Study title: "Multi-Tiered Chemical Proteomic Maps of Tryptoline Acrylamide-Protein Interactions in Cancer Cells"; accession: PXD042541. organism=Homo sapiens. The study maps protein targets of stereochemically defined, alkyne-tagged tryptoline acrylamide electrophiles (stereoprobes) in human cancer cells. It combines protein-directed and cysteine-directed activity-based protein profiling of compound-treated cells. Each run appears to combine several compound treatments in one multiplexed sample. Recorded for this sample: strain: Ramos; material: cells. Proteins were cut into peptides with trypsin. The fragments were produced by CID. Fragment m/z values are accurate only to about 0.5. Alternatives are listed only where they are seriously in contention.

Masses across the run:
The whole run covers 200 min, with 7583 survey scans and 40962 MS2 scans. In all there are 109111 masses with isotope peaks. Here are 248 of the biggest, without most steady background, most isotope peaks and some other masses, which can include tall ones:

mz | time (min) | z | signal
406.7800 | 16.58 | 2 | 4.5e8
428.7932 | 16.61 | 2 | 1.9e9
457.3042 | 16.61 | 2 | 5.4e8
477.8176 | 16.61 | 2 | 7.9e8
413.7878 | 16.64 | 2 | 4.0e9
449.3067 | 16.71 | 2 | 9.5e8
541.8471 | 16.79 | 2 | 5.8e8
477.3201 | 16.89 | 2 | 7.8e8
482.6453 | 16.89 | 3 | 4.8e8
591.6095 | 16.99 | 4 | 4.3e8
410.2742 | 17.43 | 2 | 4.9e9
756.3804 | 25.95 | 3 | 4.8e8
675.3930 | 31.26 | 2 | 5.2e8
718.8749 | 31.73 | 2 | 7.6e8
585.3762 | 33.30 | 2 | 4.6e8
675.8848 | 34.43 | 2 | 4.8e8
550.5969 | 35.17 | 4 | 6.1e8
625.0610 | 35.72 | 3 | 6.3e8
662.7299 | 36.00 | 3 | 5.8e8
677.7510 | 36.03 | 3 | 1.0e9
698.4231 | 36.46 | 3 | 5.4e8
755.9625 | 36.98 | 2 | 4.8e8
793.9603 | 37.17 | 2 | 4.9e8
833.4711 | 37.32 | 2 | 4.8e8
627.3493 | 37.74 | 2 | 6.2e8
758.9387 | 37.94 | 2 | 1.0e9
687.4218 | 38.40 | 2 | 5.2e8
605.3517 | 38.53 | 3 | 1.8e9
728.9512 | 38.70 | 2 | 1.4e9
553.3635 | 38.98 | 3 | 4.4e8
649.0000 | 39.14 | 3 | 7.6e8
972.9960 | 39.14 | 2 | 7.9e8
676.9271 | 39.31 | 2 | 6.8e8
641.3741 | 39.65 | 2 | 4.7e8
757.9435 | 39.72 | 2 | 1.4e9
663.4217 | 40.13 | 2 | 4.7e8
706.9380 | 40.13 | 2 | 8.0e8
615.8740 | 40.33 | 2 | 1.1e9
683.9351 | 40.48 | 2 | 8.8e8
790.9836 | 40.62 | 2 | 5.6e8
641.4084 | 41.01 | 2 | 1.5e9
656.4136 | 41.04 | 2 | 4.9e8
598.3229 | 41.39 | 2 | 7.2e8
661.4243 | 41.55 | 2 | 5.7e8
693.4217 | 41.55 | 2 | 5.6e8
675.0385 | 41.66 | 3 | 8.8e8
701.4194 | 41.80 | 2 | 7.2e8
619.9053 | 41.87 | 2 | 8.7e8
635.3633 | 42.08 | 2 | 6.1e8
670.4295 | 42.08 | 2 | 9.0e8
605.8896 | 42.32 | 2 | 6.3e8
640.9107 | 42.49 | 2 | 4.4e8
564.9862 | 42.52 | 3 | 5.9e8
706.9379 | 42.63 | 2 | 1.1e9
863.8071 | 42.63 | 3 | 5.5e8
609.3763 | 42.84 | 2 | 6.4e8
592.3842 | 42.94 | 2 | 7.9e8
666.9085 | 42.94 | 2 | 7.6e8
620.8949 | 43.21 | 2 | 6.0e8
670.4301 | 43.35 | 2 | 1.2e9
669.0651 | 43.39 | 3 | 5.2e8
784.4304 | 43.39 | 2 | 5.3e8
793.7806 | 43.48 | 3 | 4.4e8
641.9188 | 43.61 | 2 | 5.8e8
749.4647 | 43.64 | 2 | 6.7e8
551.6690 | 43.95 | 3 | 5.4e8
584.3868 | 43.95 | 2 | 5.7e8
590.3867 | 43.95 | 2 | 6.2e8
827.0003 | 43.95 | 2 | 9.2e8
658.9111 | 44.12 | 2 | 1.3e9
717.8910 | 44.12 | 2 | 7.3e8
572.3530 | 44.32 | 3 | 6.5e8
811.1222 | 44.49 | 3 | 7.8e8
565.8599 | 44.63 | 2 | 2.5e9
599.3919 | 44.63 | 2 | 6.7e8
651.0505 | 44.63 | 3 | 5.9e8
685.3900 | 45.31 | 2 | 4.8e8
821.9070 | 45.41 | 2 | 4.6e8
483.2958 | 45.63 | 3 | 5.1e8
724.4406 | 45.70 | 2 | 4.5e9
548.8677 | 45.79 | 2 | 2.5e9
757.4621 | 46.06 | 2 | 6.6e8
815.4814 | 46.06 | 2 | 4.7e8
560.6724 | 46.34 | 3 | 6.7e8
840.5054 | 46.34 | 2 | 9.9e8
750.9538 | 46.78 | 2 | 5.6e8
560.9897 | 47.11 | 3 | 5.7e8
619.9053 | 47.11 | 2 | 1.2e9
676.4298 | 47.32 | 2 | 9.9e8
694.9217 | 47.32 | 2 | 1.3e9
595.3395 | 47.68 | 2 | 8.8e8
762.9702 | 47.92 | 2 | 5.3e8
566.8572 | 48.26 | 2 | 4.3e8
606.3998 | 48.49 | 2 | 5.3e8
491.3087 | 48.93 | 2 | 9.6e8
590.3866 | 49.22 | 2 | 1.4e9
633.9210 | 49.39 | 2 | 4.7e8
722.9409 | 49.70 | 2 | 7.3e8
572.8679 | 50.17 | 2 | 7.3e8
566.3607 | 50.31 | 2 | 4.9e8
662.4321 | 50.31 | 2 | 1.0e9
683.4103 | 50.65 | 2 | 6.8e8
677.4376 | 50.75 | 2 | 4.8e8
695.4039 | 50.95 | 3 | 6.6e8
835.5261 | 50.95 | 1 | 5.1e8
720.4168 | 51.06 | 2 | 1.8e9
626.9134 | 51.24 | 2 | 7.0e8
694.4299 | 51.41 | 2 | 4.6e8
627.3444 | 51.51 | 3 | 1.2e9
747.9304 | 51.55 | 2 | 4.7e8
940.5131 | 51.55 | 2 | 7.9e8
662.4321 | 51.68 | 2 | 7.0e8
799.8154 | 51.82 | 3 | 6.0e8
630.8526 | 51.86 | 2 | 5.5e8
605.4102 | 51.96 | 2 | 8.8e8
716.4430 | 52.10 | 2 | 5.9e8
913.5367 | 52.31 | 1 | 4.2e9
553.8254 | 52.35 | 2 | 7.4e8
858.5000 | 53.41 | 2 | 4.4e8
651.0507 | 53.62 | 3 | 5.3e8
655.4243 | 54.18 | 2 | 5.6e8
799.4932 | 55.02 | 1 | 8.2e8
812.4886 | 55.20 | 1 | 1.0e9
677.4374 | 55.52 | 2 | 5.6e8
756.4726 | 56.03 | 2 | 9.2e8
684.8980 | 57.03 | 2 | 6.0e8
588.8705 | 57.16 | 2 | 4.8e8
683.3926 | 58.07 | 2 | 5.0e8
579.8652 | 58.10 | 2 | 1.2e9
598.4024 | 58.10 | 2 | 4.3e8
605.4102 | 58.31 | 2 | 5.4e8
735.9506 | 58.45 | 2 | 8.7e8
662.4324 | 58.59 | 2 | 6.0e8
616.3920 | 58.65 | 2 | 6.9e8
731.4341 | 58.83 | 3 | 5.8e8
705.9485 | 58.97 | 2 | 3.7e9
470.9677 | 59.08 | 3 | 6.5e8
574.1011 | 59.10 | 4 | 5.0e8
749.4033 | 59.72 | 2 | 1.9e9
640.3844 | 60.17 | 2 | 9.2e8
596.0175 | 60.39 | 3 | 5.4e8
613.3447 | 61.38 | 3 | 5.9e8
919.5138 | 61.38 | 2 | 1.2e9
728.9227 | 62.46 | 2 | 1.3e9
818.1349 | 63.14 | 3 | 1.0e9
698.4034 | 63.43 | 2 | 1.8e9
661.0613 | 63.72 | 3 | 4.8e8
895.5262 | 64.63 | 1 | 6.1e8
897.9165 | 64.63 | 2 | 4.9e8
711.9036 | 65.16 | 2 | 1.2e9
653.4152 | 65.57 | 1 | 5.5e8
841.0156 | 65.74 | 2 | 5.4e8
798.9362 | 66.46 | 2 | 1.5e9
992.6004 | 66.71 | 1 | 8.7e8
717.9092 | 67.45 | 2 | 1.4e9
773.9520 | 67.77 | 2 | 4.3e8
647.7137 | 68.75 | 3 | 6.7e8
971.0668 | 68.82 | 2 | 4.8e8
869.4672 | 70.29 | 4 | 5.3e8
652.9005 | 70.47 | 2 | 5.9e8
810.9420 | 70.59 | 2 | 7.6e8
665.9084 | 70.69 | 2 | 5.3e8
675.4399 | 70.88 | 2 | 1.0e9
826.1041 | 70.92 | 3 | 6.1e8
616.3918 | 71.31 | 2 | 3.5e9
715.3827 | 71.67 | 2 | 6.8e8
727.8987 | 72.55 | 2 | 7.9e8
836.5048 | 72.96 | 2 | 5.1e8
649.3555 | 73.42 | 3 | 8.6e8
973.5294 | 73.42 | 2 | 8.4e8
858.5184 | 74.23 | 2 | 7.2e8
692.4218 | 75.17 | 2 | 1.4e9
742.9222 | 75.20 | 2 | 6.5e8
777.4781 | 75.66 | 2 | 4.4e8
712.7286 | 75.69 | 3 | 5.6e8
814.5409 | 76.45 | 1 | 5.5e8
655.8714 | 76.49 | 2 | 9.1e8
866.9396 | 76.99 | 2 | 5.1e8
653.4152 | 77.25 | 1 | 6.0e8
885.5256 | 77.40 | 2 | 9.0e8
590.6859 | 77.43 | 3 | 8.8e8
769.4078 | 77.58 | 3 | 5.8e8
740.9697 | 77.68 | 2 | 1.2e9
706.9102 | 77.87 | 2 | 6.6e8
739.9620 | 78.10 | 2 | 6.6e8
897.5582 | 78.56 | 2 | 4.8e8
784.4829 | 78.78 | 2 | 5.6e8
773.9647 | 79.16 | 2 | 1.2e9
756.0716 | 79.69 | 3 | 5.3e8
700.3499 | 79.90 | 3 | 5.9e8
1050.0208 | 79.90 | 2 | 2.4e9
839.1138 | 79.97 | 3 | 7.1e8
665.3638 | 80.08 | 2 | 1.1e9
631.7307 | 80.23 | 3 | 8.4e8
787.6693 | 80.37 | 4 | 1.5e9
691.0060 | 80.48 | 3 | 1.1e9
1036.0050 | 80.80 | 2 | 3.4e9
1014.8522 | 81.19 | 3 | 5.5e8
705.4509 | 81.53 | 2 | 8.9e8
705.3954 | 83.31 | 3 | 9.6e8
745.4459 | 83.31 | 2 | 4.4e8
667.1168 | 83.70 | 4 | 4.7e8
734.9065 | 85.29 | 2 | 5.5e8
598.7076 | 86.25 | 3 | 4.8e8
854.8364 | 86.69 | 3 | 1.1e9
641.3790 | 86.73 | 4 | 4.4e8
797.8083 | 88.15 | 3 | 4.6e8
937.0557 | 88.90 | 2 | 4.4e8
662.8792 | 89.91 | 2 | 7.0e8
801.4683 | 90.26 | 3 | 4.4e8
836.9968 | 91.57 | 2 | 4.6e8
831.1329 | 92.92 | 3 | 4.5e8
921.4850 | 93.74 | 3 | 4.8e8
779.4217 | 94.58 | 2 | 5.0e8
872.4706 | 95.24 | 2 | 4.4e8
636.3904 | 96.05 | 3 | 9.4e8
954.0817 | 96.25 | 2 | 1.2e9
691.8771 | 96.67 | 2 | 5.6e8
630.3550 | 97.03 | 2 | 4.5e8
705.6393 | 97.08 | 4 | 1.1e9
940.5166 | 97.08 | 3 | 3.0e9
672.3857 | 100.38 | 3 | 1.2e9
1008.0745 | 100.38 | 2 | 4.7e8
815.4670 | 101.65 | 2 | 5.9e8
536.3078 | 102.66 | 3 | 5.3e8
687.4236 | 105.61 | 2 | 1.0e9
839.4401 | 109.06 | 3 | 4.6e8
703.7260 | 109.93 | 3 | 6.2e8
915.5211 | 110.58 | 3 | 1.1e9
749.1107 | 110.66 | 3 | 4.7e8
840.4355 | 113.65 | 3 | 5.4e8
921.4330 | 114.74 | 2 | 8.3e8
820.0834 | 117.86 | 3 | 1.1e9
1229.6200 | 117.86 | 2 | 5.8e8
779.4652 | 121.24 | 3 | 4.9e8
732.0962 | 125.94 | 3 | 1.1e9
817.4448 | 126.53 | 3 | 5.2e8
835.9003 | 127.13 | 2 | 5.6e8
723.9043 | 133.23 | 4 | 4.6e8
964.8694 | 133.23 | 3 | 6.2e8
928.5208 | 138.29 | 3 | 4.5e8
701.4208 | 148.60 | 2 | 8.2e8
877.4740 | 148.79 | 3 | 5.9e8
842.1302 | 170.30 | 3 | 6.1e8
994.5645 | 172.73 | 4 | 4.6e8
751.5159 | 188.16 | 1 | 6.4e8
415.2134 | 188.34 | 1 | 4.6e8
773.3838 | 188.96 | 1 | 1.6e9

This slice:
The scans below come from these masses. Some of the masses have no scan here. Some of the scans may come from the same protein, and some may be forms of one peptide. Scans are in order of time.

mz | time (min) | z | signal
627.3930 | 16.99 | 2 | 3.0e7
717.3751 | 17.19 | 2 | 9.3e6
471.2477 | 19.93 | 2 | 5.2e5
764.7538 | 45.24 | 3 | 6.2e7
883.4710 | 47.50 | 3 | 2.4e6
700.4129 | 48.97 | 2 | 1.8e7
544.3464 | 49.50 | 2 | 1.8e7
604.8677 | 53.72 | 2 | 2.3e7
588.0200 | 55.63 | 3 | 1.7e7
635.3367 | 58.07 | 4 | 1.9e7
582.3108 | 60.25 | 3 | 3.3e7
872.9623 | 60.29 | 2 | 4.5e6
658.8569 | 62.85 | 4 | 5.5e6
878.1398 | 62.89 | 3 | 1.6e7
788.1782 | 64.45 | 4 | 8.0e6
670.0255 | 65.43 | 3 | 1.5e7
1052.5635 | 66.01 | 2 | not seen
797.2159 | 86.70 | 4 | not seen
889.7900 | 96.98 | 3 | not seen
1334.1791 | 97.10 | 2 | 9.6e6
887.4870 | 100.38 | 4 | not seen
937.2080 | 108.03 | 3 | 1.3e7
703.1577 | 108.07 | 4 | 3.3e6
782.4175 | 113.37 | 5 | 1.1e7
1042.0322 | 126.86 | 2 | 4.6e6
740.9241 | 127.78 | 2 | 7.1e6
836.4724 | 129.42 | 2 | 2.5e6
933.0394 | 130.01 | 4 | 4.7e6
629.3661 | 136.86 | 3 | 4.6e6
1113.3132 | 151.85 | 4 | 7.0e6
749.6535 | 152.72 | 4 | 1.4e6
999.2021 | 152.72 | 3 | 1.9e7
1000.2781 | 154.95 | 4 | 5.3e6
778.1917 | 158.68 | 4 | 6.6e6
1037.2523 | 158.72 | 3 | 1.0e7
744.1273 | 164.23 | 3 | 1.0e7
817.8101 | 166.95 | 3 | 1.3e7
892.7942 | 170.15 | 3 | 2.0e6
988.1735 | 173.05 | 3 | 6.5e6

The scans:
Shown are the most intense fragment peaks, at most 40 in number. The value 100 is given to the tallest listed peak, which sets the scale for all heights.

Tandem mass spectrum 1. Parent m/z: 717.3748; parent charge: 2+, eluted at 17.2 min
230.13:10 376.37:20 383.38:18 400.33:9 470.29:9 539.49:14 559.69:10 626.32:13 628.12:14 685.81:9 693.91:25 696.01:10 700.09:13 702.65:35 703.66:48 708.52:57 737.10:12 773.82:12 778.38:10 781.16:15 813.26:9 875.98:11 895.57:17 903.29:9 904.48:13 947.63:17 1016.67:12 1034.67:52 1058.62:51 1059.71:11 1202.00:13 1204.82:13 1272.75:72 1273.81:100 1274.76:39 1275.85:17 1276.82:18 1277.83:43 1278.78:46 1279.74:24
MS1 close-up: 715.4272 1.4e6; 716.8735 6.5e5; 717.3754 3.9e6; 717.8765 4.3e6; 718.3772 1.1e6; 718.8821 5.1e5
ID: (tmtpro)-AYSYSASPQR (0.99)
From: Transmembrane protein 39B (TMEM39B, Q9GZU3)
Peak labels:
376.37	b1
383.38	y3-NH3
400.33	y3
470.29	y4-NH3
539.49	b2
708.52	parent-H2O^2
895.57	y8
947.63	b6
1016.67	b7-H2O
1034.67	b7
1058.62	y9
1059.71	y9 isotope

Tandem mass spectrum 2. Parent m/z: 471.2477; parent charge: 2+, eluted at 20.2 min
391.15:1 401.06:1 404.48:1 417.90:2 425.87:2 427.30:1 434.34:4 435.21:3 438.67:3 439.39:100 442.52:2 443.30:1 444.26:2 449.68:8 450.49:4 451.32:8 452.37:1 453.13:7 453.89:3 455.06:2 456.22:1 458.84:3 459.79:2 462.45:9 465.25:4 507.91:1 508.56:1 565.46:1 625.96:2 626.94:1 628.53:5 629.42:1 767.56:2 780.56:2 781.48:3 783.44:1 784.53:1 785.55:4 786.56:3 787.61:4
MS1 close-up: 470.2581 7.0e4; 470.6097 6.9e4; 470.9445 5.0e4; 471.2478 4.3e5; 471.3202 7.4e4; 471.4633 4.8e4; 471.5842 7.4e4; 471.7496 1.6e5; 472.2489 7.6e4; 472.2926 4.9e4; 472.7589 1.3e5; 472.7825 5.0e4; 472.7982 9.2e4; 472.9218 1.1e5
ID: unassigned

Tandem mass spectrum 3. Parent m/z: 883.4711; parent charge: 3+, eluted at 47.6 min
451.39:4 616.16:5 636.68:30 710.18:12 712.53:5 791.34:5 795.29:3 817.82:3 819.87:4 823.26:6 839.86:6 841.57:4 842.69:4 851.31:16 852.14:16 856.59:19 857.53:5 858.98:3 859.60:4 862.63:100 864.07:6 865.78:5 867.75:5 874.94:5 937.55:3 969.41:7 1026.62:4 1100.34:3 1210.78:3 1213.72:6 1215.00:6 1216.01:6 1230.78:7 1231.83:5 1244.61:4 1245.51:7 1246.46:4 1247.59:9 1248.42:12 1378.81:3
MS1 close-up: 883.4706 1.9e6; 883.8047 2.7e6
ID: (tmtpro)-K(tmtpro)AGYQDM(ox)PEYENFK(tmtpro) (0.99)
From: Protein transport protein Sec23B (SEC23B, Q15437)
Peak labels:
451.39	y1
616.16	y7^2
636.68	b6^2
710.18	b7^2
712.53	y3
823.26	b9^2
841.57	y4
865.78	b3
1213.72	y7-NH3
1230.78	y7
1231.83	y7 isotope

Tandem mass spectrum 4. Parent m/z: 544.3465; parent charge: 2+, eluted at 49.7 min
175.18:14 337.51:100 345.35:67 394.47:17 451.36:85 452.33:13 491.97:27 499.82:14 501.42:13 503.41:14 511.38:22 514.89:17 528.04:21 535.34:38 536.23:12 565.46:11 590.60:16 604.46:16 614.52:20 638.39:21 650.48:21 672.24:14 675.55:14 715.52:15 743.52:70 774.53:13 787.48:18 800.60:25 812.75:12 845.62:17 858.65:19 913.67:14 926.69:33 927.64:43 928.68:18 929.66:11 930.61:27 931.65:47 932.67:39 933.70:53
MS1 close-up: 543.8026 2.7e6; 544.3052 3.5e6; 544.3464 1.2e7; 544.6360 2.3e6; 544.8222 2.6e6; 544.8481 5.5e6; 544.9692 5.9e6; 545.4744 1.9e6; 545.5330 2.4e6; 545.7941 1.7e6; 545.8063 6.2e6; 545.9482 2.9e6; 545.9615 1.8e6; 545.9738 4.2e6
ID: not identified

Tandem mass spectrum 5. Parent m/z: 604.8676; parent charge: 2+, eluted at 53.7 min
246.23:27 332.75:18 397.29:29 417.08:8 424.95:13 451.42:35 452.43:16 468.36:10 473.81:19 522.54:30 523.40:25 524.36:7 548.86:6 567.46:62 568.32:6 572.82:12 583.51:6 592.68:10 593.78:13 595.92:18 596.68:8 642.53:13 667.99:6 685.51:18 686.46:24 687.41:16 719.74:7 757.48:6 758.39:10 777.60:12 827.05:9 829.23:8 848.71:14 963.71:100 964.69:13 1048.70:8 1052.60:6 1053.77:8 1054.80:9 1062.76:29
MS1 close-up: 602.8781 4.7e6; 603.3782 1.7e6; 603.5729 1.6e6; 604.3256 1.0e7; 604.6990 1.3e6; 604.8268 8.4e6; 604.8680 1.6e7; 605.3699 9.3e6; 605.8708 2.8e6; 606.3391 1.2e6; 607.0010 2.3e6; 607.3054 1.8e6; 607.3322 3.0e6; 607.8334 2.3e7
ID: no peptide assigned

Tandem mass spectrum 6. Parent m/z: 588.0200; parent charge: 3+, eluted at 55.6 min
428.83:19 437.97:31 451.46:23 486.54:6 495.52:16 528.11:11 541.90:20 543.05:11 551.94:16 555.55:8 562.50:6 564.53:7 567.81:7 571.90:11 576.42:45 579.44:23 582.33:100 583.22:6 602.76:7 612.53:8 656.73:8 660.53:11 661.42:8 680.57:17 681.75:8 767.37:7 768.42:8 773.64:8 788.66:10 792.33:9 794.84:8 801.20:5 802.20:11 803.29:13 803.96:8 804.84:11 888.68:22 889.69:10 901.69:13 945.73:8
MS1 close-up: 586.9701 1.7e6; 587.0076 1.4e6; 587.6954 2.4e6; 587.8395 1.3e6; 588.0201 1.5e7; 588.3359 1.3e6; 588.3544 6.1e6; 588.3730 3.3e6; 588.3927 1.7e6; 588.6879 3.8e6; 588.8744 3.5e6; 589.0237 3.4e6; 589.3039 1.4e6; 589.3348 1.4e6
ID: (tmtpro)-LLELN(deam)GHTQK(tmtpro) (0.99)
From: WD repeat-containing protein 41 (WDR41, Q9HAD4)
Peak labels:
428.83	y5-H2O^2
437.97	y5^2
451.46	y1
495.52	y6^2
541.90	b7^2
551.94	y7^2
562.50	y2-NH3
579.44	y2
582.33	parent-H2O^3
656.73	b9^2
660.53	b3
680.57	y3
681.75	y3 isotope
773.64	b4
888.68	b5
889.69	b5 isotope
945.73	b6

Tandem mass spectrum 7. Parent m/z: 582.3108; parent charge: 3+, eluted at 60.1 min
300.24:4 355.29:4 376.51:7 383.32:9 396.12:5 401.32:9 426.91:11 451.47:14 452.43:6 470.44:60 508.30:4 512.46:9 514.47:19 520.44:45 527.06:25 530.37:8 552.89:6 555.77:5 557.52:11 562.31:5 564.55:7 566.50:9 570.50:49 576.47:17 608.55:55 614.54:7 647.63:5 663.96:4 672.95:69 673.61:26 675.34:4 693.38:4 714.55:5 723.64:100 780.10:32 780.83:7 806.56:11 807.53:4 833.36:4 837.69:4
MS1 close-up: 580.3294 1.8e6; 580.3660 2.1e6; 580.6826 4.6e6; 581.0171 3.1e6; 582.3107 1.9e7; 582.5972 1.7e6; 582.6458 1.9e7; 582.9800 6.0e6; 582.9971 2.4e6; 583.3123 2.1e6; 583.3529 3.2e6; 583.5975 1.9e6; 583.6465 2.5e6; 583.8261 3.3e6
ID: ADLTEYLSTHYK(tmtpro) (0.99)
From: Cytochrome b-c1 complex subunit 1, mitochondrial (UQCRC1, P31930)
Peak labels:
300.24	b3
376.51	y3^2
383.32	b4-H2O
401.32	b4
426.91	y4^2
451.47	y1
470.44	y5^2
520.44	y10^3
527.06	y6^2
530.37	b5
557.52	b10-H2O^2
566.50	b10^2
576.47	parent-H2O^3
608.55	y7^2
614.54	y2
672.95	y8^2
693.38	b6
714.55	y9-H2O^2
723.64	y9^2
780.10	y10^2
806.56	b7
807.53	b7 isotope
837.69	y11^2

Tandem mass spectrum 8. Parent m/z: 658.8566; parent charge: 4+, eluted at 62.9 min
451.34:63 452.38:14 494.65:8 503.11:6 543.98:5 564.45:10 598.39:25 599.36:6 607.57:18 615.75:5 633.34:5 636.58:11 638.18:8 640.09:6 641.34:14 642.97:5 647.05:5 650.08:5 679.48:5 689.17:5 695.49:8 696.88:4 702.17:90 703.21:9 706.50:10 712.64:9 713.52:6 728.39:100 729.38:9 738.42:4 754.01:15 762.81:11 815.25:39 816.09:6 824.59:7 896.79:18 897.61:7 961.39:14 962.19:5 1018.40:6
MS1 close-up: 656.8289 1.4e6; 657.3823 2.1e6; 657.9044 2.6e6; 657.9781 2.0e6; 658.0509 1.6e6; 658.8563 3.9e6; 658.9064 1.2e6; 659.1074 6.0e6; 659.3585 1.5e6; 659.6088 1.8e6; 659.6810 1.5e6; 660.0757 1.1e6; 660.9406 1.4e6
Against scan 3, this peptide measures about 15.99 Da lighter. Recurring here: scan 3's b6^2, y1, y3 and y7^2. Shifted by that mass, divided by the ion's charge: that scan's b7^2 to 702.17, b9^2 to 815.25.
ID: (tmtpro)-K(tmtpro)AGYQDMPEYENFK(tmtpro) (0.99)
From: Protein transport protein Sec23B (SEC23B, Q15437)
Peak labels:
451.34	y1
452.38	y1 isotope
598.39	y2
599.36	y2 isotope
615.75	y7^2
636.58	b6^2
695.49	y3-NH3
702.17	b7^2
712.64	y3
815.25	b9^2
896.79	b10^2
961.39	b11^2

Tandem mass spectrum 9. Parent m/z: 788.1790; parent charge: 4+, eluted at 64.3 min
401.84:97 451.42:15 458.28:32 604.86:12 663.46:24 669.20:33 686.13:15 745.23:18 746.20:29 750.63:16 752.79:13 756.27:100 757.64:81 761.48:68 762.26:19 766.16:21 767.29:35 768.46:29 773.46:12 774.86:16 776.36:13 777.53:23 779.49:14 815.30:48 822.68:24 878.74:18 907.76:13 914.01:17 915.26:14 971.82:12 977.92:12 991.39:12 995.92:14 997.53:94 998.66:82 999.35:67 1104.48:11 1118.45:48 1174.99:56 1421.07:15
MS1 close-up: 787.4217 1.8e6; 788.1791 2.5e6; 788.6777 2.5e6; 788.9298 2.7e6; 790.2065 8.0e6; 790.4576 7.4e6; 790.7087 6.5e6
ID: (tmtpro)-ERPDLPPVQYEPVLC(cam)SRPTC(cam)K(tmtpro) (0.90)
From: Protein transport protein Sec23B (SEC23B, Q15437)
Peak labels:
401.84	b4^2
451.42	y1
458.28	b5^2
604.86	b8^2
663.46	y8^2
669.20	b9^2
750.63	b10^2
761.48	y10^2
815.30	b11^2
907.76	y12^2
971.82	y13^2
1118.45	y16^2
1174.99	y17^2

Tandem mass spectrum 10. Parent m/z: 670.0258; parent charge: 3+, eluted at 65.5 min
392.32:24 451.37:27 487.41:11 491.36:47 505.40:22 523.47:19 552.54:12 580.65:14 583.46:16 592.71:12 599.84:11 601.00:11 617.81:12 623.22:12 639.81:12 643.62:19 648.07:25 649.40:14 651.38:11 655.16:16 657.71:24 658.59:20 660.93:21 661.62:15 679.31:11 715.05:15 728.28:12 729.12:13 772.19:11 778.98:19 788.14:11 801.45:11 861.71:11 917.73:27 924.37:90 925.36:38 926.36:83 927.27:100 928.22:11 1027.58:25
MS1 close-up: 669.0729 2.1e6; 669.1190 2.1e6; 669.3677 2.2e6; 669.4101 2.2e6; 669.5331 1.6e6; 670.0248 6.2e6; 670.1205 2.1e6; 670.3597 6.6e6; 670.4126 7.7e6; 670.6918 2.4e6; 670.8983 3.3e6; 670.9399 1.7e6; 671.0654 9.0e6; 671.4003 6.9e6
ID: (tmtpro)-EK(tmtpro)DAIEC(cam)FMTR (0.98)
From: Alpha/beta hydrolase domain-containing protein 17B (ABHD17B, Q5VST6)
Peak labels:
491.36	b3^2
583.46	b5^2
648.07	b6^2
728.28	b7^2
788.14	y10^2
801.45	b8^2
917.73	b10^2
1027.58	y8

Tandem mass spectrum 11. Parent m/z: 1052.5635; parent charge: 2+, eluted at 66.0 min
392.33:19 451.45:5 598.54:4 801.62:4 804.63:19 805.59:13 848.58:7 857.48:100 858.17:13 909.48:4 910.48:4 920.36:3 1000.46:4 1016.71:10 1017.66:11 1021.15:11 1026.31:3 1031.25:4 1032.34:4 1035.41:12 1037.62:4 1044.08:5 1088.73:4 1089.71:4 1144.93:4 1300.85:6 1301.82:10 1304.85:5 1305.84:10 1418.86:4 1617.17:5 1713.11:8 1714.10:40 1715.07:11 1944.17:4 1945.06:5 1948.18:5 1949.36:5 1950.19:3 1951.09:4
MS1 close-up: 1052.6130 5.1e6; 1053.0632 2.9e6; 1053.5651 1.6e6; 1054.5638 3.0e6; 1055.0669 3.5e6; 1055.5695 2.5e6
ID: (tmtpro)-SPPTIC(cam)QPDATGSSLLR (0.90)
From: Liprin-beta-2 (PPFIBP2, Q8ND30)
Peak labels:
392.33	b1
451.45	y9-H2O^2
804.63	y8
805.59	y8 isotope
1016.71	y10
1088.73	b7
1144.93	y11
1300.85	b9
1304.85	y12
1713.11	y16

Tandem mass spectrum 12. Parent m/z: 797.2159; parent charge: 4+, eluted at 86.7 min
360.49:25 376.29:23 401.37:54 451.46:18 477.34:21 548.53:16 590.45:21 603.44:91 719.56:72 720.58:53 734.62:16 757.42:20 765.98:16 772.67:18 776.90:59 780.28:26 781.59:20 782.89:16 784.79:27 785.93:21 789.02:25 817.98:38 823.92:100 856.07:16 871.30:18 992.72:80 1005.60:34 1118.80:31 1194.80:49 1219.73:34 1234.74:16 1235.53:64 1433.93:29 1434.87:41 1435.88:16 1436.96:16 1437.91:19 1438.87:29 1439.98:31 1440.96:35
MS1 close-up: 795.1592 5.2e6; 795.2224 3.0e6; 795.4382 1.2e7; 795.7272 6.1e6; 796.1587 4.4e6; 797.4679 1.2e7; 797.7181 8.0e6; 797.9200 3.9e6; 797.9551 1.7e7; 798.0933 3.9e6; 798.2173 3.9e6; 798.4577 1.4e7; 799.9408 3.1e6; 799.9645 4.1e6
ID: no peptide assigned

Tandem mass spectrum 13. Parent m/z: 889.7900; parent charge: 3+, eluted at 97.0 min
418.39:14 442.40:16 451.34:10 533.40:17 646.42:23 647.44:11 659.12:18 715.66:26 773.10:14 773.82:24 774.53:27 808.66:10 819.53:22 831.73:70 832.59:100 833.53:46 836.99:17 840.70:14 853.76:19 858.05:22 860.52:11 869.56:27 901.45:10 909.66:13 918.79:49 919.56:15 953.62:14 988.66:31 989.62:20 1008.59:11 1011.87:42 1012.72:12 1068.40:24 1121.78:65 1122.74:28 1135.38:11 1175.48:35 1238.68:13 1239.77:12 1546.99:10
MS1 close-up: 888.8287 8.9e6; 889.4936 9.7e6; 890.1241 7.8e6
ID: (tmtpro)-VASEQSSQPTC(cam)TVGVWIDVGSR (0.90)
From: Cytochrome b-c1 complex subunit 1, mitochondrial (UQCRC1, P31930)
Peak labels:
418.39	y4
533.40	y5
646.42	y6
647.44	y6 isotope
773.82	y14^2
819.53	b5
831.73	b13-H2O^2
832.59	y7
833.53	y7 isotope
840.70	b13^2
909.66	b15-H2O^2
918.79	b15^2
988.66	y9
989.62	y9 isotope
1011.87	b16^2
1068.40	b17^2
1121.78	b8
1122.74	b8 isotope
1175.48	b19^2
1546.99	y14

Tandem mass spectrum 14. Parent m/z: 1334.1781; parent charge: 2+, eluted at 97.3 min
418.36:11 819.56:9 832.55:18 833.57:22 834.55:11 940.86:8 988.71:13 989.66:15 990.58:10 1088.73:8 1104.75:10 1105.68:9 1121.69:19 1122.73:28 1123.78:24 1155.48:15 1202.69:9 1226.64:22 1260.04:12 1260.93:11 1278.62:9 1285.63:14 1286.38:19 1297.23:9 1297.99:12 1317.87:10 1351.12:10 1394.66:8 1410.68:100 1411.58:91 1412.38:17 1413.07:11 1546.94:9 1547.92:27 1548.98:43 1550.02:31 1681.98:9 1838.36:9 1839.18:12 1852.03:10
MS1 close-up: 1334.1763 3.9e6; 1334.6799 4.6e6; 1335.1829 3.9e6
Same neutral mass as scan 13, in a different charge state and at about the same time. The peaks in common include scan 13's b5, b8, y4, y7, y9 and y14.
ID: (tmtpro)-VASEQSSQPTC(cam)TVGVWIDVGSR (0.60)
From: Cytochrome b-c1 complex subunit 1, mitochondrial (UQCRC1, P31930), if the peptide is right
Peak labels:
418.36	y4
819.56	b5
832.55	y7
988.71	y9
1104.75	b8-NH3
1105.68	b8-NH3 isotope
1121.69	b8
1546.94	y14

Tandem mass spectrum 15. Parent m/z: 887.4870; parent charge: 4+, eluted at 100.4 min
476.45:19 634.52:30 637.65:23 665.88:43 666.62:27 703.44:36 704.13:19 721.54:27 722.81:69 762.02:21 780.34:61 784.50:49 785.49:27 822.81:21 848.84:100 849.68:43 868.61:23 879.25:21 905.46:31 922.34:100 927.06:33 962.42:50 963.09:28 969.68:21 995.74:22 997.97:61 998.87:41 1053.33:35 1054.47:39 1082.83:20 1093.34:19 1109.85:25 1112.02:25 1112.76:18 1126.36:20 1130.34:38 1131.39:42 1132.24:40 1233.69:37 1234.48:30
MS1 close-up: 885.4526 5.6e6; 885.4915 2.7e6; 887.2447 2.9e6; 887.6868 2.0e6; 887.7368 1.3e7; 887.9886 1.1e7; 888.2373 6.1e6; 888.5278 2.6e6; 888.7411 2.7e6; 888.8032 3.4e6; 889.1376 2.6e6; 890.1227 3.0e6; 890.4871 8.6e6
ID: (tmtpro)-TEVSFTLNEDLANIHDIGGK(tmtpro)PASVSAPR (0.99)
From: General transcription factor IIF subunit 2 (GTF2F2, P13984)
Peak labels:
634.52	b3
637.65	y10^2
703.44	y18^3 or b4-H2O
721.54	b4
722.81	y12^2
780.34	y13^2
784.50	y8
785.49	y8 isotope
822.81	y21^3
848.84	y14^2
868.61	b5
905.46	y15^2
962.42	y16^2
969.68	b6
997.97	y17^2
1054.47	y18^2
1082.83	b7
1112.02	y19^2

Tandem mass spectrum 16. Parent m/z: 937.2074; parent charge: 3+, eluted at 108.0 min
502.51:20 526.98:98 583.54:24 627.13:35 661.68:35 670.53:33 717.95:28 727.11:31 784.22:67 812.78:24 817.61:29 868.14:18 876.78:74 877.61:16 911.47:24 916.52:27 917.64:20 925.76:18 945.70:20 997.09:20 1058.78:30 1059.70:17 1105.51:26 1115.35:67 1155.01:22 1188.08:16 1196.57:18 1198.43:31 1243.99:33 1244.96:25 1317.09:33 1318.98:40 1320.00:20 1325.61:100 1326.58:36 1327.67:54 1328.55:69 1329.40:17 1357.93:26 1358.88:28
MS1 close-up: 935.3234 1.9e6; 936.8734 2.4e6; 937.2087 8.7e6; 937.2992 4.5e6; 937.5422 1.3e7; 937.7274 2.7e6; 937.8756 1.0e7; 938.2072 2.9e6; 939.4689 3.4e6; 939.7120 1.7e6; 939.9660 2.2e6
ID: (tmtpro)-K(tmtpro)AEDLSSLNGQLQSEVTLLR (0.99)
From: Cyclic AMP-dependent transcription factor ATF-2 (ATF2, P15336)
Peak labels:
502.51	y4
526.98	b4^2
583.54	b5^2 or y5-H2O
627.13	b6^2
784.22	b9^2
812.78	b10^2
817.61	y7
876.78	b11^2
945.70	y8
997.09	b13^2
1058.78	y9
1059.70	y9 isotope
1105.51	b15^2
1155.01	b16^2
1196.57	b17-H2O^2
1243.99	y11
1244.96	y11 isotope
1357.93	y12
1358.88	y12 isotope

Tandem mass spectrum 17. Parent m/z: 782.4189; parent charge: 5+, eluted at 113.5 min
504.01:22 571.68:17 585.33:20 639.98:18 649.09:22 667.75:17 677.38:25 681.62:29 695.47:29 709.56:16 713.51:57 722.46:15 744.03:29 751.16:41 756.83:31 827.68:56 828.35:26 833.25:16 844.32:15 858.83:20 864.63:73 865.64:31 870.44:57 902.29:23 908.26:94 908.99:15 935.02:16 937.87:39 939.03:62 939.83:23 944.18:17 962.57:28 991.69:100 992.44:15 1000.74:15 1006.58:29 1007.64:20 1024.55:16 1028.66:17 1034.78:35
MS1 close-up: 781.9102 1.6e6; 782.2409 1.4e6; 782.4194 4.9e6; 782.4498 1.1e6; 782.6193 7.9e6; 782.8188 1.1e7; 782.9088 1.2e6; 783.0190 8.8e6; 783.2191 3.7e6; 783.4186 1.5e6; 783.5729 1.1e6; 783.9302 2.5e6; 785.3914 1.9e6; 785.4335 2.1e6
ID: (tmtpro)-DTSSLESYLQTELHLYTEQSHK(tmtpro)EEK(tmtpro) (0.99)
From: Centromere/kinetochore protein zw10 homolog (ZW10, O43264)
Peak labels:
639.98	y5^2
677.38	b4-H2O
695.47	b4
709.56	y3
751.16	y13^3
827.68	y15^3
870.44	y16^3
908.26	y17^3
944.18	y10^2
1000.74	y11^2
1006.58	b7-H2O
1007.64	b7-H2O isotope
1024.55	b7

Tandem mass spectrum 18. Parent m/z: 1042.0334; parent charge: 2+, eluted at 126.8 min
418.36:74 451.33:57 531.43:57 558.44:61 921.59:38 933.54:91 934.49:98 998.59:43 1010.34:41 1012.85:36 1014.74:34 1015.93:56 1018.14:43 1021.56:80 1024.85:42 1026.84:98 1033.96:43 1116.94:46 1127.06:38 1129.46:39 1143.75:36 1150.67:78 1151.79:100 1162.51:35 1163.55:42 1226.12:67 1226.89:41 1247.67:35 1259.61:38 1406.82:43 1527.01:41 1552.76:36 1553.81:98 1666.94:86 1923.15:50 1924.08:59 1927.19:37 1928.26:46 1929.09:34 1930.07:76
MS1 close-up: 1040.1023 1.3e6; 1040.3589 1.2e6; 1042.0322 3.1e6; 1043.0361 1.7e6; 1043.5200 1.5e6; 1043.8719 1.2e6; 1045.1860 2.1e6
ID: (tmtpro)-LIFNENDFVEGYYR (0.90)
From: Chondroitin sulfate N-acetylgalactosaminyltransferase 2 (CSGALNACT2, Q8N6G5)
Peak labels:
418.36	b1
531.43	b2
558.44	y4
921.59	b5
933.54	y7
1150.67	b7
1162.51	y9
1552.76	y12

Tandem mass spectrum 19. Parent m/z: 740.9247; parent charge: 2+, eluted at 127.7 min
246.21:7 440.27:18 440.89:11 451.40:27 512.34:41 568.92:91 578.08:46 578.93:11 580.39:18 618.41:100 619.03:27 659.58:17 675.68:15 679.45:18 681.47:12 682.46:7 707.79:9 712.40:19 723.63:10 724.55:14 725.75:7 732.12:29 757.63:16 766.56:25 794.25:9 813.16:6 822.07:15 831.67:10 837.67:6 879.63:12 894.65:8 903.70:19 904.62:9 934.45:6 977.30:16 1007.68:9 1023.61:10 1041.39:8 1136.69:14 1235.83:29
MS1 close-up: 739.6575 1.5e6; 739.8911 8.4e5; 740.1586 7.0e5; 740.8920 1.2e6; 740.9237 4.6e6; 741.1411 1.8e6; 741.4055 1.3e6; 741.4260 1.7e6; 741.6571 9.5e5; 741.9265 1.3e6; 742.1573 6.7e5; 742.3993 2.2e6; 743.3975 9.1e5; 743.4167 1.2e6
ID: (tmtpro)-QFVSQELVNL (0.99)
From: Alpha/beta hydrolase domain-containing protein 17B (ABHD17B, Q5VST6)
Peak labels:
246.21	y2
440.27	y4-H2O
580.39	b2
679.45	b3
732.12	parent-H2O^2
766.56	b4
894.65	b5
1023.61	b6
1136.69	b7
1235.83	b8

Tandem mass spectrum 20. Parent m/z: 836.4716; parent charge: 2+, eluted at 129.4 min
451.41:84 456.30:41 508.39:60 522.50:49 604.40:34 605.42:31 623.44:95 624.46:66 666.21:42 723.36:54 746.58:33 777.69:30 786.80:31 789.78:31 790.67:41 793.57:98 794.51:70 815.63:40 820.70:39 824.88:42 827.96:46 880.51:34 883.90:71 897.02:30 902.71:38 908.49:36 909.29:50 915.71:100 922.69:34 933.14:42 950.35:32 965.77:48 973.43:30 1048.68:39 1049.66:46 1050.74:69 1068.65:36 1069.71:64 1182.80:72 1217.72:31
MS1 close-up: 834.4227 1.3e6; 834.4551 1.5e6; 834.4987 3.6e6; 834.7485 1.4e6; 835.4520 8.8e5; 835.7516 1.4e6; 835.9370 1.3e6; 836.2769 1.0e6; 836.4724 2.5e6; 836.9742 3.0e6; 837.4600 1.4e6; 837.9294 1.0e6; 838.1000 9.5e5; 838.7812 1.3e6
ID: DILYVFQGIDGK(tmtpro) (0.99)
From: Gamma-tubulin complex component 3 (TUBGCP3, Q96CW5)
Peak labels:
451.41	y1
508.39	y2
604.40	b5
623.44	y3
666.21	y9^2
793.57	y5
1049.66	b9
1068.65	y7

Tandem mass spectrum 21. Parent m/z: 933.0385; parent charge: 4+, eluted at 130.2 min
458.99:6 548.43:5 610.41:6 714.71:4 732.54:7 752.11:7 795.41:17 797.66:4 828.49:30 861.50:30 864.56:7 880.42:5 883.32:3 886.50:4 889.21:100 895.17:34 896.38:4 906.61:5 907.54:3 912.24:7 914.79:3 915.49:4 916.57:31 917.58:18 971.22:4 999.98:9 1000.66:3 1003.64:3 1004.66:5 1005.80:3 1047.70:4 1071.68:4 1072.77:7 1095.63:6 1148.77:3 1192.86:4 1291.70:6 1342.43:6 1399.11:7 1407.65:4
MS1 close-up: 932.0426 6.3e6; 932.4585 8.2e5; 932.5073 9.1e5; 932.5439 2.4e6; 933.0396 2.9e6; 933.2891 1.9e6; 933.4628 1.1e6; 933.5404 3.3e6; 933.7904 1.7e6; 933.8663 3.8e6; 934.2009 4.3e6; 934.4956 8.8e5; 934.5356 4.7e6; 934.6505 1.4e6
ID: (tmtpro)-ENK(tmtpro)EEELIDK(tmtpro)LEVVTMPSPSPK(tmtpro) (0.99)
From: Methionyl-tRNA formyltransferase, mitochondrial (MTFMT, Q96DP5)
Peak labels:
458.99	y6^2
732.54	y4
795.41	y12^2 or b12^3
797.66	b8^2
828.49	b13^3
861.50	b14^3
895.17	b15^3
916.57	y6
917.58	y6 isotope
999.98	b18^3
1047.70	y7
1148.77	y8
1407.65	b16^2

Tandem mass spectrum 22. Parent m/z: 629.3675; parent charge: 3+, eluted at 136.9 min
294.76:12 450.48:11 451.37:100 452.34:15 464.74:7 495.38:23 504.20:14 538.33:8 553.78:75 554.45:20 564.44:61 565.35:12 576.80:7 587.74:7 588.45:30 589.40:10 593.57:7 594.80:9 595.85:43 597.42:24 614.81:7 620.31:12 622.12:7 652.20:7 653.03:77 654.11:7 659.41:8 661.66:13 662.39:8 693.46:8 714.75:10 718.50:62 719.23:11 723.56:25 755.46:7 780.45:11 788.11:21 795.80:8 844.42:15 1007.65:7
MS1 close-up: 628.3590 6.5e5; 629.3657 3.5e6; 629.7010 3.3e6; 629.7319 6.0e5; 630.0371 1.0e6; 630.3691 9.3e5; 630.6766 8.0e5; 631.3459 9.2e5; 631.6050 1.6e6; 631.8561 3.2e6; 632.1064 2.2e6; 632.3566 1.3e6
ID: (tmtpro)-LDLMTEVSELK(tmtpro) (0.99)
From: Liprin-beta-2 (PPFIBP2, Q8ND30)
Peak labels:
451.37	y1
452.34	y1 isotope
495.38	b6-H2O^2
504.20	b6^2
553.78	b7^2
564.44	y2
565.35	y2 isotope
588.45	b8-H2O^2
597.42	b8^2
653.03	b9-H2O^2
693.46	y3
718.50	b10^2
780.45	y4
1007.65	b6

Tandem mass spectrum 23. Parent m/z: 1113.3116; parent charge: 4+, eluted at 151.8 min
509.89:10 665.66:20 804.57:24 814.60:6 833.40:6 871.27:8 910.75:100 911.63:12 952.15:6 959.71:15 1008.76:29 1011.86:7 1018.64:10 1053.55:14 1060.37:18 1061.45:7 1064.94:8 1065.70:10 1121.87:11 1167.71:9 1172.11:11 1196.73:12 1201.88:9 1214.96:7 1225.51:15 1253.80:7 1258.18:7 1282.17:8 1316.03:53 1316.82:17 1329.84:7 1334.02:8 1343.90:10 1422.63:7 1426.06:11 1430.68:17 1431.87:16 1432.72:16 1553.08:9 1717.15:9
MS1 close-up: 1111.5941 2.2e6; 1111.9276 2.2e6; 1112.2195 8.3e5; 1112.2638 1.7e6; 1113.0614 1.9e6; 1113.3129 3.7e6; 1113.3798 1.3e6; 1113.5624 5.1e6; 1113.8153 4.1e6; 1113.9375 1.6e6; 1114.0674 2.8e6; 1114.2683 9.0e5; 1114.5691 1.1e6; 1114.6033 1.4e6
ID: (tmtpro)-IMRPTDVPDQGLLC(cam)DLLWSDPDK(tmtpro)DVQ(deam)GWGENDR (0.35); (tmtpro)-IMRPTDVPDQGLLC(cam)DLLWSDPDK(tmtpro)DVQGWGENDR isolated at M+1 (0.25); (tmtpro)-IMRPTDVPDQ(deam)GLLC(cam)DLLWSDPDK(tmtpro)DVQGWGENDR (0.15); (tmtpro)-IMRPTDVPDQGLLC(cam)DLLWSDPDK(tmtpro)DVQGWGEN(deam)DR (0.05)
From: Serine/threonine-protein phosphatase PP1-alpha catalytic subunit (PPP1CA, P62136)
Peak labels (first sequence):
509.89	b6^2
665.66	b9^2
814.60	b12^2
833.40	y7
871.27	b13^2
910.75	y13^2
1008.76	b15^2
1011.86	y15^2
1018.64	b6
1064.94	b16^2
1121.87	b17^2
1196.73	b8-H2O
1258.18	b19^2
1316.03	b20^2
1329.84	b9
1426.06	b32^3
1717.15	y27^2

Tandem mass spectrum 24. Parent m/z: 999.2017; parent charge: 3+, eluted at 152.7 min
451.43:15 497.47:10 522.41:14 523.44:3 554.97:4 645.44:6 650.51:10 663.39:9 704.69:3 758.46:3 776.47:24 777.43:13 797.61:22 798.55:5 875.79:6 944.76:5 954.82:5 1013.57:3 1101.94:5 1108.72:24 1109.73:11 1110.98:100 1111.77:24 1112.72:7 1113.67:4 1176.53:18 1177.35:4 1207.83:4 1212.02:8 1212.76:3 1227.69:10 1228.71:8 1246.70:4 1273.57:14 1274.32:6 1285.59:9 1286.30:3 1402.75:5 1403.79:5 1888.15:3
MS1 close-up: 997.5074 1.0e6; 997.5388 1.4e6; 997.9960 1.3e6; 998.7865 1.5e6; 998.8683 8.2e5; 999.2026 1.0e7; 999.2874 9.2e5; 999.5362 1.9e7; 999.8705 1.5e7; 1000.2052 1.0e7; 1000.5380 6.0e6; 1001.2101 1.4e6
ID: VIDVFAMPQSGTGVSVEAVDPVFQAK(tmtpro) (0.99)
From: 26S proteasome non-ATPase regulatory subunit 14 (PSMD14, O00487)
Peak labels:
451.43	y1
497.47	y6^2
522.41	y2
523.44	y2 isotope
554.97	y7^2
645.44	b6
650.51	y3
704.69	y10^2
758.46	b7-H2O
776.47	b7
777.43	b7 isotope
797.61	y4
798.55	y4 isotope
875.79	y14^2
944.76	b19^2
954.82	y16^2
1108.72	y7
1109.73	y7 isotope
1110.98	y19^2
1176.53	y20^2
1207.83	y8
1212.02	y21^2
1246.70	b12
1273.57	b25^2
1285.59	y22^2
1402.75	b14
1403.79	b14 isotope
1888.15	b19

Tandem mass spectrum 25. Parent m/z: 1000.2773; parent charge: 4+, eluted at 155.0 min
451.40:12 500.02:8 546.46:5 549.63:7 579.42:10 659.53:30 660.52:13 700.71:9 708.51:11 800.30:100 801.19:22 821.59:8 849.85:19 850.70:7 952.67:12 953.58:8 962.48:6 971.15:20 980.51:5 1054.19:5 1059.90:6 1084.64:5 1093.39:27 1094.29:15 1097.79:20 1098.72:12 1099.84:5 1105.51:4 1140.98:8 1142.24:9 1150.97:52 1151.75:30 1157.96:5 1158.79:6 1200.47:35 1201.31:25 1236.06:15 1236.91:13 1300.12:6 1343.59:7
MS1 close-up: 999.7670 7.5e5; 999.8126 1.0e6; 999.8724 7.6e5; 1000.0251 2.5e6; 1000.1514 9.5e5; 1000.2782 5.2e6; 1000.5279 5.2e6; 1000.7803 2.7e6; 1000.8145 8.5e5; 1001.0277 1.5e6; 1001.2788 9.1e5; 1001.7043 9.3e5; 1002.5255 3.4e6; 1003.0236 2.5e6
ID: (tmtpro)-ALGIPELVSQSQAVDPEQ(deam)FSSQDSNIMLEQK(tmtpro) (0.40); (tmtpro)-ALGIPELVSQSQAVDPEQFSSQDSN(deam)IMLEQK(tmtpro) (0.25); (tmtpro)-ALGIPELVSQSQAVDPEQFSSQ(deam)DSNIMLEQK(tmtpro) (0.15); (tmtpro)-ALGIPELVSQSQ(deam)AVDPEQFSSQDSNIMLEQK(tmtpro) (0.05)
From: Nuclear receptor coactivator 2 (NCOA2, Q15596)
Peak labels (first sequence):
451.40	y1
500.02	b7^2
546.46	b3
579.42	y2
659.53	b4
660.52	b4 isotope
700.71	b11^2
708.51	y3
800.30	b13^2
821.59	y4
952.67	y5
953.58	y5 isotope
980.51	y14^2
1093.39	y16^2
1097.79	b8
1098.72	b8 isotope
1142.24	y17-H2O^2
1150.97	y17^2
1200.47	y18^2
1236.06	y19^2 or b21-H2O^2
1343.59	y21^2

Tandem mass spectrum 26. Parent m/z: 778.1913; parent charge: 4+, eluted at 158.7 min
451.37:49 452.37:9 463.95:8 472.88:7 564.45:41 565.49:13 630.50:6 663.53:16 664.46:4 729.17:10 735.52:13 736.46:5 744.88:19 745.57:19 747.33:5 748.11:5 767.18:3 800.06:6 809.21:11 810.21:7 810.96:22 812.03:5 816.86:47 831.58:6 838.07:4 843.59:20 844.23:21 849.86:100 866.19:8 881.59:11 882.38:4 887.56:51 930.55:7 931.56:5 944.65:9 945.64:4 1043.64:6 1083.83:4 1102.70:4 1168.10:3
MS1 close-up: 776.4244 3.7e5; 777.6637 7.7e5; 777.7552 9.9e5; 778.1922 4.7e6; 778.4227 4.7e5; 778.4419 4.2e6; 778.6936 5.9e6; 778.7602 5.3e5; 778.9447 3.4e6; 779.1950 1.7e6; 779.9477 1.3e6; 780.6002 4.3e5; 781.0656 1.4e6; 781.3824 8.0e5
ID: (tmtpro)-SPLQTIGEEQTQNPYTELLVLK(tmtpro) (0.90)
From: WD repeat-containing protein 41 (WDR41, Q9HAD4)
Peak labels:
451.37	y1
452.37	y1 isotope
564.45	y2
565.49	y2 isotope
663.53	y3
664.46	y3 isotope
744.88	b11^2
800.06	b12-H2O^2
809.21	b12^2
831.58	b5
866.19	b13^2
944.65	b6
945.64	b6 isotope
1083.83	y16^2

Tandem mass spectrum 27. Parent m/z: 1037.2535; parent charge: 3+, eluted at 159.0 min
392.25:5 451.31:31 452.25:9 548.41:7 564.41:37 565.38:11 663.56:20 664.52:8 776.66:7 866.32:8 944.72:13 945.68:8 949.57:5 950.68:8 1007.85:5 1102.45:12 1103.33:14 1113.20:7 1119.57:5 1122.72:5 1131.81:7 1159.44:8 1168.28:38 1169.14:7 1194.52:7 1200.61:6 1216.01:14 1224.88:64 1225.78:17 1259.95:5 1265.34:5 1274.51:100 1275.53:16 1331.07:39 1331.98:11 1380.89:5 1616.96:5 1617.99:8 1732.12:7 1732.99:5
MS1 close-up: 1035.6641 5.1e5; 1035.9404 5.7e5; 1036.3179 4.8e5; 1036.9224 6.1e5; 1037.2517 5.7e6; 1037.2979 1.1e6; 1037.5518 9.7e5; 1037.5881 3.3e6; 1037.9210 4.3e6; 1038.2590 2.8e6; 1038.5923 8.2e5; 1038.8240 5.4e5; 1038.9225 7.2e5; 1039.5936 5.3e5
The same neutral mass as scan 26, at another charge and at about the same time. Shared peaks include that scan's b6, b13^2, y1, y2 and y3.
ID: (tmtpro)-SPLQTIGEEQTQNPYTELLVLK(tmtpro) (0.90)
From: WD repeat-containing protein 41 (WDR41, Q9HAD4)
Peak labels:
392.25	b1
451.31	y1
452.25	y1 isotope
564.41	y2
565.38	y2 isotope
663.56	y3
664.52	y3 isotope
776.66	y4
866.32	b13^2
944.72	b6
945.68	b6 isotope
1119.57	y7
1259.95	b9
1616.96	b12

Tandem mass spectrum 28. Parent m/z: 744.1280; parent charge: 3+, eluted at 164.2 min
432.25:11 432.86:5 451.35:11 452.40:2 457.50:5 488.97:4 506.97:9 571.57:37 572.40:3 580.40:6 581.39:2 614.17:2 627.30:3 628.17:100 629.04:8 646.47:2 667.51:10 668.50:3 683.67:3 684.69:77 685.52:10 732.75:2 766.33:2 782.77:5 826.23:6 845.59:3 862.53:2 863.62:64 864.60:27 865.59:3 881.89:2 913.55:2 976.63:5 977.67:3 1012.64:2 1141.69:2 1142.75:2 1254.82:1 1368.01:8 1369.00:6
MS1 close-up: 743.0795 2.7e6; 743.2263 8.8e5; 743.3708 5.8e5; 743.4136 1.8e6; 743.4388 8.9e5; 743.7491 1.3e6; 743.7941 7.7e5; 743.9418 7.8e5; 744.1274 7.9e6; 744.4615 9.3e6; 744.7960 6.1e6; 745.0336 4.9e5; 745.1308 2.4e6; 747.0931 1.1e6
ID: (tmtpro)-DLLPVAVEILPVSEK(tmtpro) (0.99)
From: Helicase SRCAP (SRCAP, Q6ZRS2)
Peak labels:
432.25	y5^2
451.35	y1
452.40	y1 isotope
488.97	y6^2
506.97	b7^2
571.57	b8^2
580.40	y2
581.39	y2 isotope
628.17	b9^2
646.47	b3
667.51	y3
668.50	y3 isotope
684.69	b10^2
782.77	b12^2
826.23	b13^2
845.59	y5-H2O
863.62	y5
864.60	y5 isotope
913.55	b6
976.63	y6
977.67	y6 isotope
1012.64	b7
1141.69	b8
1142.75	b8 isotope
1254.82	b9
1368.01	b10
1369.00	b10 isotope

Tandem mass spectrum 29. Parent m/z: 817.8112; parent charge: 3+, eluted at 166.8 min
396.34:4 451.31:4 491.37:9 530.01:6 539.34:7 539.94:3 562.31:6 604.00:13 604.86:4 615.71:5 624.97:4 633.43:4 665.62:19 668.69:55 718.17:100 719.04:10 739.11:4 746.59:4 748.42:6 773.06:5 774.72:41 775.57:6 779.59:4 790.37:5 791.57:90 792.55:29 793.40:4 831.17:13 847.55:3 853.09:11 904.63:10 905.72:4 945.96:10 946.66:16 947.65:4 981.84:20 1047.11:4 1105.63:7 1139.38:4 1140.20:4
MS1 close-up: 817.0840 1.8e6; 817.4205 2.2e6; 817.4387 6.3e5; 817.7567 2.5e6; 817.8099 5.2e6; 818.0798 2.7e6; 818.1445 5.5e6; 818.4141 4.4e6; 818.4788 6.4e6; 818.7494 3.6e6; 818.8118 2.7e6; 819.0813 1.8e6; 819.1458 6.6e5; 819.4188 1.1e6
ID: (tmtpro)-LSQLSIMEEVLIPDQK(tmtpro) (0.90)
From: F-box/LRR-repeat protein 3 (FBXL3, Q9UKT7)
Peak labels:
396.34	y4^2
451.31	y1
604.00	b8^2
633.43	b3
668.69	b9^2
718.17	b10^2
746.59	b4
774.72	b11^2
791.57	y4
792.55	y4 isotope
831.17	b12^2
904.63	y5
905.72	y5 isotope
946.66	b6
947.65	b6 isotope

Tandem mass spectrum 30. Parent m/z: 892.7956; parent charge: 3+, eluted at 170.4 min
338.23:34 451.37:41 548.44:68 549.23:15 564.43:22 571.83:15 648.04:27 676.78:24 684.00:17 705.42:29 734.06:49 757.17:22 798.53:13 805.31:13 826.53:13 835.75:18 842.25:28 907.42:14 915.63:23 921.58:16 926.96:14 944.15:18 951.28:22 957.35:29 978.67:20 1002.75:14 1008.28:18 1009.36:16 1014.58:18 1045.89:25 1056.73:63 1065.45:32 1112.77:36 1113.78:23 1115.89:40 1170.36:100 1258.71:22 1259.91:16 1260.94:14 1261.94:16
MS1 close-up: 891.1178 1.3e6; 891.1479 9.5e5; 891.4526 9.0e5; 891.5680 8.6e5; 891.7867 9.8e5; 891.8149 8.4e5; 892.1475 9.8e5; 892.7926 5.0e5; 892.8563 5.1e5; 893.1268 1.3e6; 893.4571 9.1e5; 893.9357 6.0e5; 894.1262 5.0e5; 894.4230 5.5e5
ID: (tmtpro)-MAYLLIEEDIRDLAASDDYR (0.30)
From: Deoxynucleotidyltransferase terminal-interacting protein 1 (DNTTIP1, Q9H147), if the peptide is right
Peak labels:
338.23	y2
648.04	y11^2
705.42	y12^2
826.53	b11^2
1002.75	b15-H2O^2
1112.77	b17^2
1170.36	b18^2

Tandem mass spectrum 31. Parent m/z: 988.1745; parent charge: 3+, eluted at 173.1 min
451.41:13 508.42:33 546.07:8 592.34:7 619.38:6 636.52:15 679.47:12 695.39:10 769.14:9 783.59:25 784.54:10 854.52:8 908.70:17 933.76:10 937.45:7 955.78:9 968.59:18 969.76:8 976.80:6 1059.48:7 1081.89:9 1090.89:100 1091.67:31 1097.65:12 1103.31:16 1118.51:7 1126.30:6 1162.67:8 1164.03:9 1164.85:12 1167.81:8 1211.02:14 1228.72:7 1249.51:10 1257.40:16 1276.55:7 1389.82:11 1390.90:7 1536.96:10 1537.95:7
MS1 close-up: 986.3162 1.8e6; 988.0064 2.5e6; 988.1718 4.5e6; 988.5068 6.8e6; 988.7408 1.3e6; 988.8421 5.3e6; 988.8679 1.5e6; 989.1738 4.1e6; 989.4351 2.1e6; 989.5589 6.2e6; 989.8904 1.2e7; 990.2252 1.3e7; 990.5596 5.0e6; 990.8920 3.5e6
ID: (tmtpro)-SAESPQDAADLFTDLENAFQGK(tmtpro) (0.99)
From: Gamma-tubulin complex component 3 (TUBGCP3, Q96CW5)
Peak labels:
451.41	y1
508.42	y2
546.07	b8^2
592.34	b3
636.52	y3
679.47	b4
695.39	b11^2
769.14	b12^2
783.59	y4
784.54	y4 isotope
854.52	y5
933.76	b15^2
937.45	y14^2
968.59	y6
969.76	y6 isotope
1081.89	b18-H2O^2
1090.89	b18^2
1097.65	y7
1164.03	b19^2
1389.82	b11
1390.90	b11 isotope
1536.96	b12
1537.95	b12 isotope

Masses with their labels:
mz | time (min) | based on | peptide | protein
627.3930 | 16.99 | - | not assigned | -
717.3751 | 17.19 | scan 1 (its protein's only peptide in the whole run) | (tmtpro)-AYSYSASPQR | TMEM39B (rests on one peptide)
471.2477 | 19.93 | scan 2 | not assigned | -
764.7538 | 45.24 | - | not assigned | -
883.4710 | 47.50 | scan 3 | (tmtpro)-K(tmtpro)AGYQDM(ox)PEYENFK(tmtpro) | SEC23B
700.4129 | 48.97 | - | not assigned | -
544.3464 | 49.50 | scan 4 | not assigned | -
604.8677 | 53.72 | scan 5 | not assigned | -
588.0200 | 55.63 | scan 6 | (tmtpro)-LLELN(deam)GHTQK(tmtpro) | WDR41
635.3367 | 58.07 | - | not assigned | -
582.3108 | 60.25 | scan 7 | ADLTEYLSTHYK(tmtpro) | UQCRC1
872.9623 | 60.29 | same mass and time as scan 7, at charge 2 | ADLTEYLSTHYK(tmtpro) | UQCRC1
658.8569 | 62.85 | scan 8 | (tmtpro)-K(tmtpro)AGYQDMPEYENFK(tmtpro) | SEC23B
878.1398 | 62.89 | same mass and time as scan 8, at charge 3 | (tmtpro)-K(tmtpro)AGYQDMPEYENFK(tmtpro) | SEC23B
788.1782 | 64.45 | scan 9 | (tmtpro)-ERPDLPPVQYEPVLC(cam)SRPTC(cam)K(tmtpro) | SEC23B
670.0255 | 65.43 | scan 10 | (tmtpro)-EK(tmtpro)DAIEC(cam)FMTR | ABHD17B
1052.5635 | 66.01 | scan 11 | (tmtpro)-SPPTIC(cam)QPDATGSSLLR | PPFIBP2
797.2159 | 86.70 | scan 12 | not assigned | -
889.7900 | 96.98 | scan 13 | (tmtpro)-VASEQSSQPTC(cam)TVGVWIDVGSR | UQCRC1
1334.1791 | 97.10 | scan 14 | (tmtpro)-VASEQSSQPTC(cam)TVGVWIDVGSR (uncertain) | UQCRC1, if the peptide is right
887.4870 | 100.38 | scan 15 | (tmtpro)-TEVSFTLNEDLANIHDIGGK(tmtpro)PASVSAPR | GTF2F2
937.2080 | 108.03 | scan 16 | (tmtpro)-K(tmtpro)AEDLSSLNGQLQSEVTLLR | ATF2
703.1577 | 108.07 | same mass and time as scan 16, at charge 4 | (tmtpro)-K(tmtpro)AEDLSSLNGQLQSEVTLLR | ATF2
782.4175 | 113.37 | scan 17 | (tmtpro)-DTSSLESYLQTELHLYTEQSHK(tmtpro)EEK(tmtpro) | ZW10
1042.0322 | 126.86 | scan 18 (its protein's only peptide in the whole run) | (tmtpro)-LIFNENDFVEGYYR | CSGALNACT2 (rests on one peptide)
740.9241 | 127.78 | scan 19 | (tmtpro)-QFVSQELVNL | ABHD17B
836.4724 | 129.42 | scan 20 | DILYVFQGIDGK(tmtpro) | TUBGCP3
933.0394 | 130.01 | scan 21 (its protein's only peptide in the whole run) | (tmtpro)-ENK(tmtpro)EEELIDK(tmtpro)LEVVTMPSPSPK(tmtpro) | MTFMT (rests on one peptide)
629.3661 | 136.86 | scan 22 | (tmtpro)-LDLMTEVSELK(tmtpro) | PPFIBP2
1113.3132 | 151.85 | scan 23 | (tmtpro)-IMRPTDVPDQGLLC(cam)DLLWSDPDK(tmtpro)DVQ(deam)GWGENDR (modification uncertain) | PPP1CA
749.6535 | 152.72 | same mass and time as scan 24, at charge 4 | VIDVFAMPQSGTGVSVEAVDPVFQAK(tmtpro) | PSMD14
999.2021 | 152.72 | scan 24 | VIDVFAMPQSGTGVSVEAVDPVFQAK(tmtpro) | PSMD14
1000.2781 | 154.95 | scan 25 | (tmtpro)-ALGIPELVSQSQAVDPEQ(deam)FSSQDSNIMLEQK(tmtpro) (site uncertain) | NCOA2
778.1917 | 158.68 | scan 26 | (tmtpro)-SPLQTIGEEQTQNPYTELLVLK(tmtpro) | WDR41
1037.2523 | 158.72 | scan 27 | (tmtpro)-SPLQTIGEEQTQNPYTELLVLK(tmtpro) | WDR41
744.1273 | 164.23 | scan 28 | (tmtpro)-DLLPVAVEILPVSEK(tmtpro) | SRCAP
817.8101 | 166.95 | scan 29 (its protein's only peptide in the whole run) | (tmtpro)-LSQLSIMEEVLIPDQK(tmtpro) | FBXL3 (rests on one peptide)
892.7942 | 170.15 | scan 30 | (tmtpro)-MAYLLIEEDIRDLAASDDYR (only a guess) | DNTTIP1, if the peptide is right
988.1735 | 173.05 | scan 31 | (tmtpro)-SAESPQDAADLFTDLENAFQGK(tmtpro) | TUBGCP3

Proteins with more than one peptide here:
- Scans 3, 8 and 9: 2 peptides of Protein transport protein Sec23B (SEC23B, Q15437). These scans cover residues 47-67 and 671-684 of its 767 residues.
- Scans 6, 26 and 27: 2 peptides of WD repeat-containing protein 41 (WDR41, Q9HAD4). These scans cover residues 19-40 and 77-86 of its 459 residues.
- Scans 7 and 13: 2 peptides of Cytochrome b-c1 complex subunit 1, mitochondrial (UQCRC1, P31930). These scans cover residues 59-80 and 214-225 of its 480 residues. Scan 14 may belong here too.
- Scans 10 and 19: 2 peptides of Alpha/beta hydrolase domain-containing protein 17B (ABHD17B, Q5VST6). These scans cover residues 62-72 and 279-288 of its 288 residues.
- Scans 11 and 22: 2 peptides of Liprin-beta-2 (PPFIBP2, Q8ND30). These scans cover residues 175-185 and 441-457 of its 876 residues.
- Scans 20 and 31: 2 peptides of Gamma-tubulin complex component 3 (TUBGCP3, Q96CW5). These scans cover residues 253-264 and 512-533 of its 907 residues.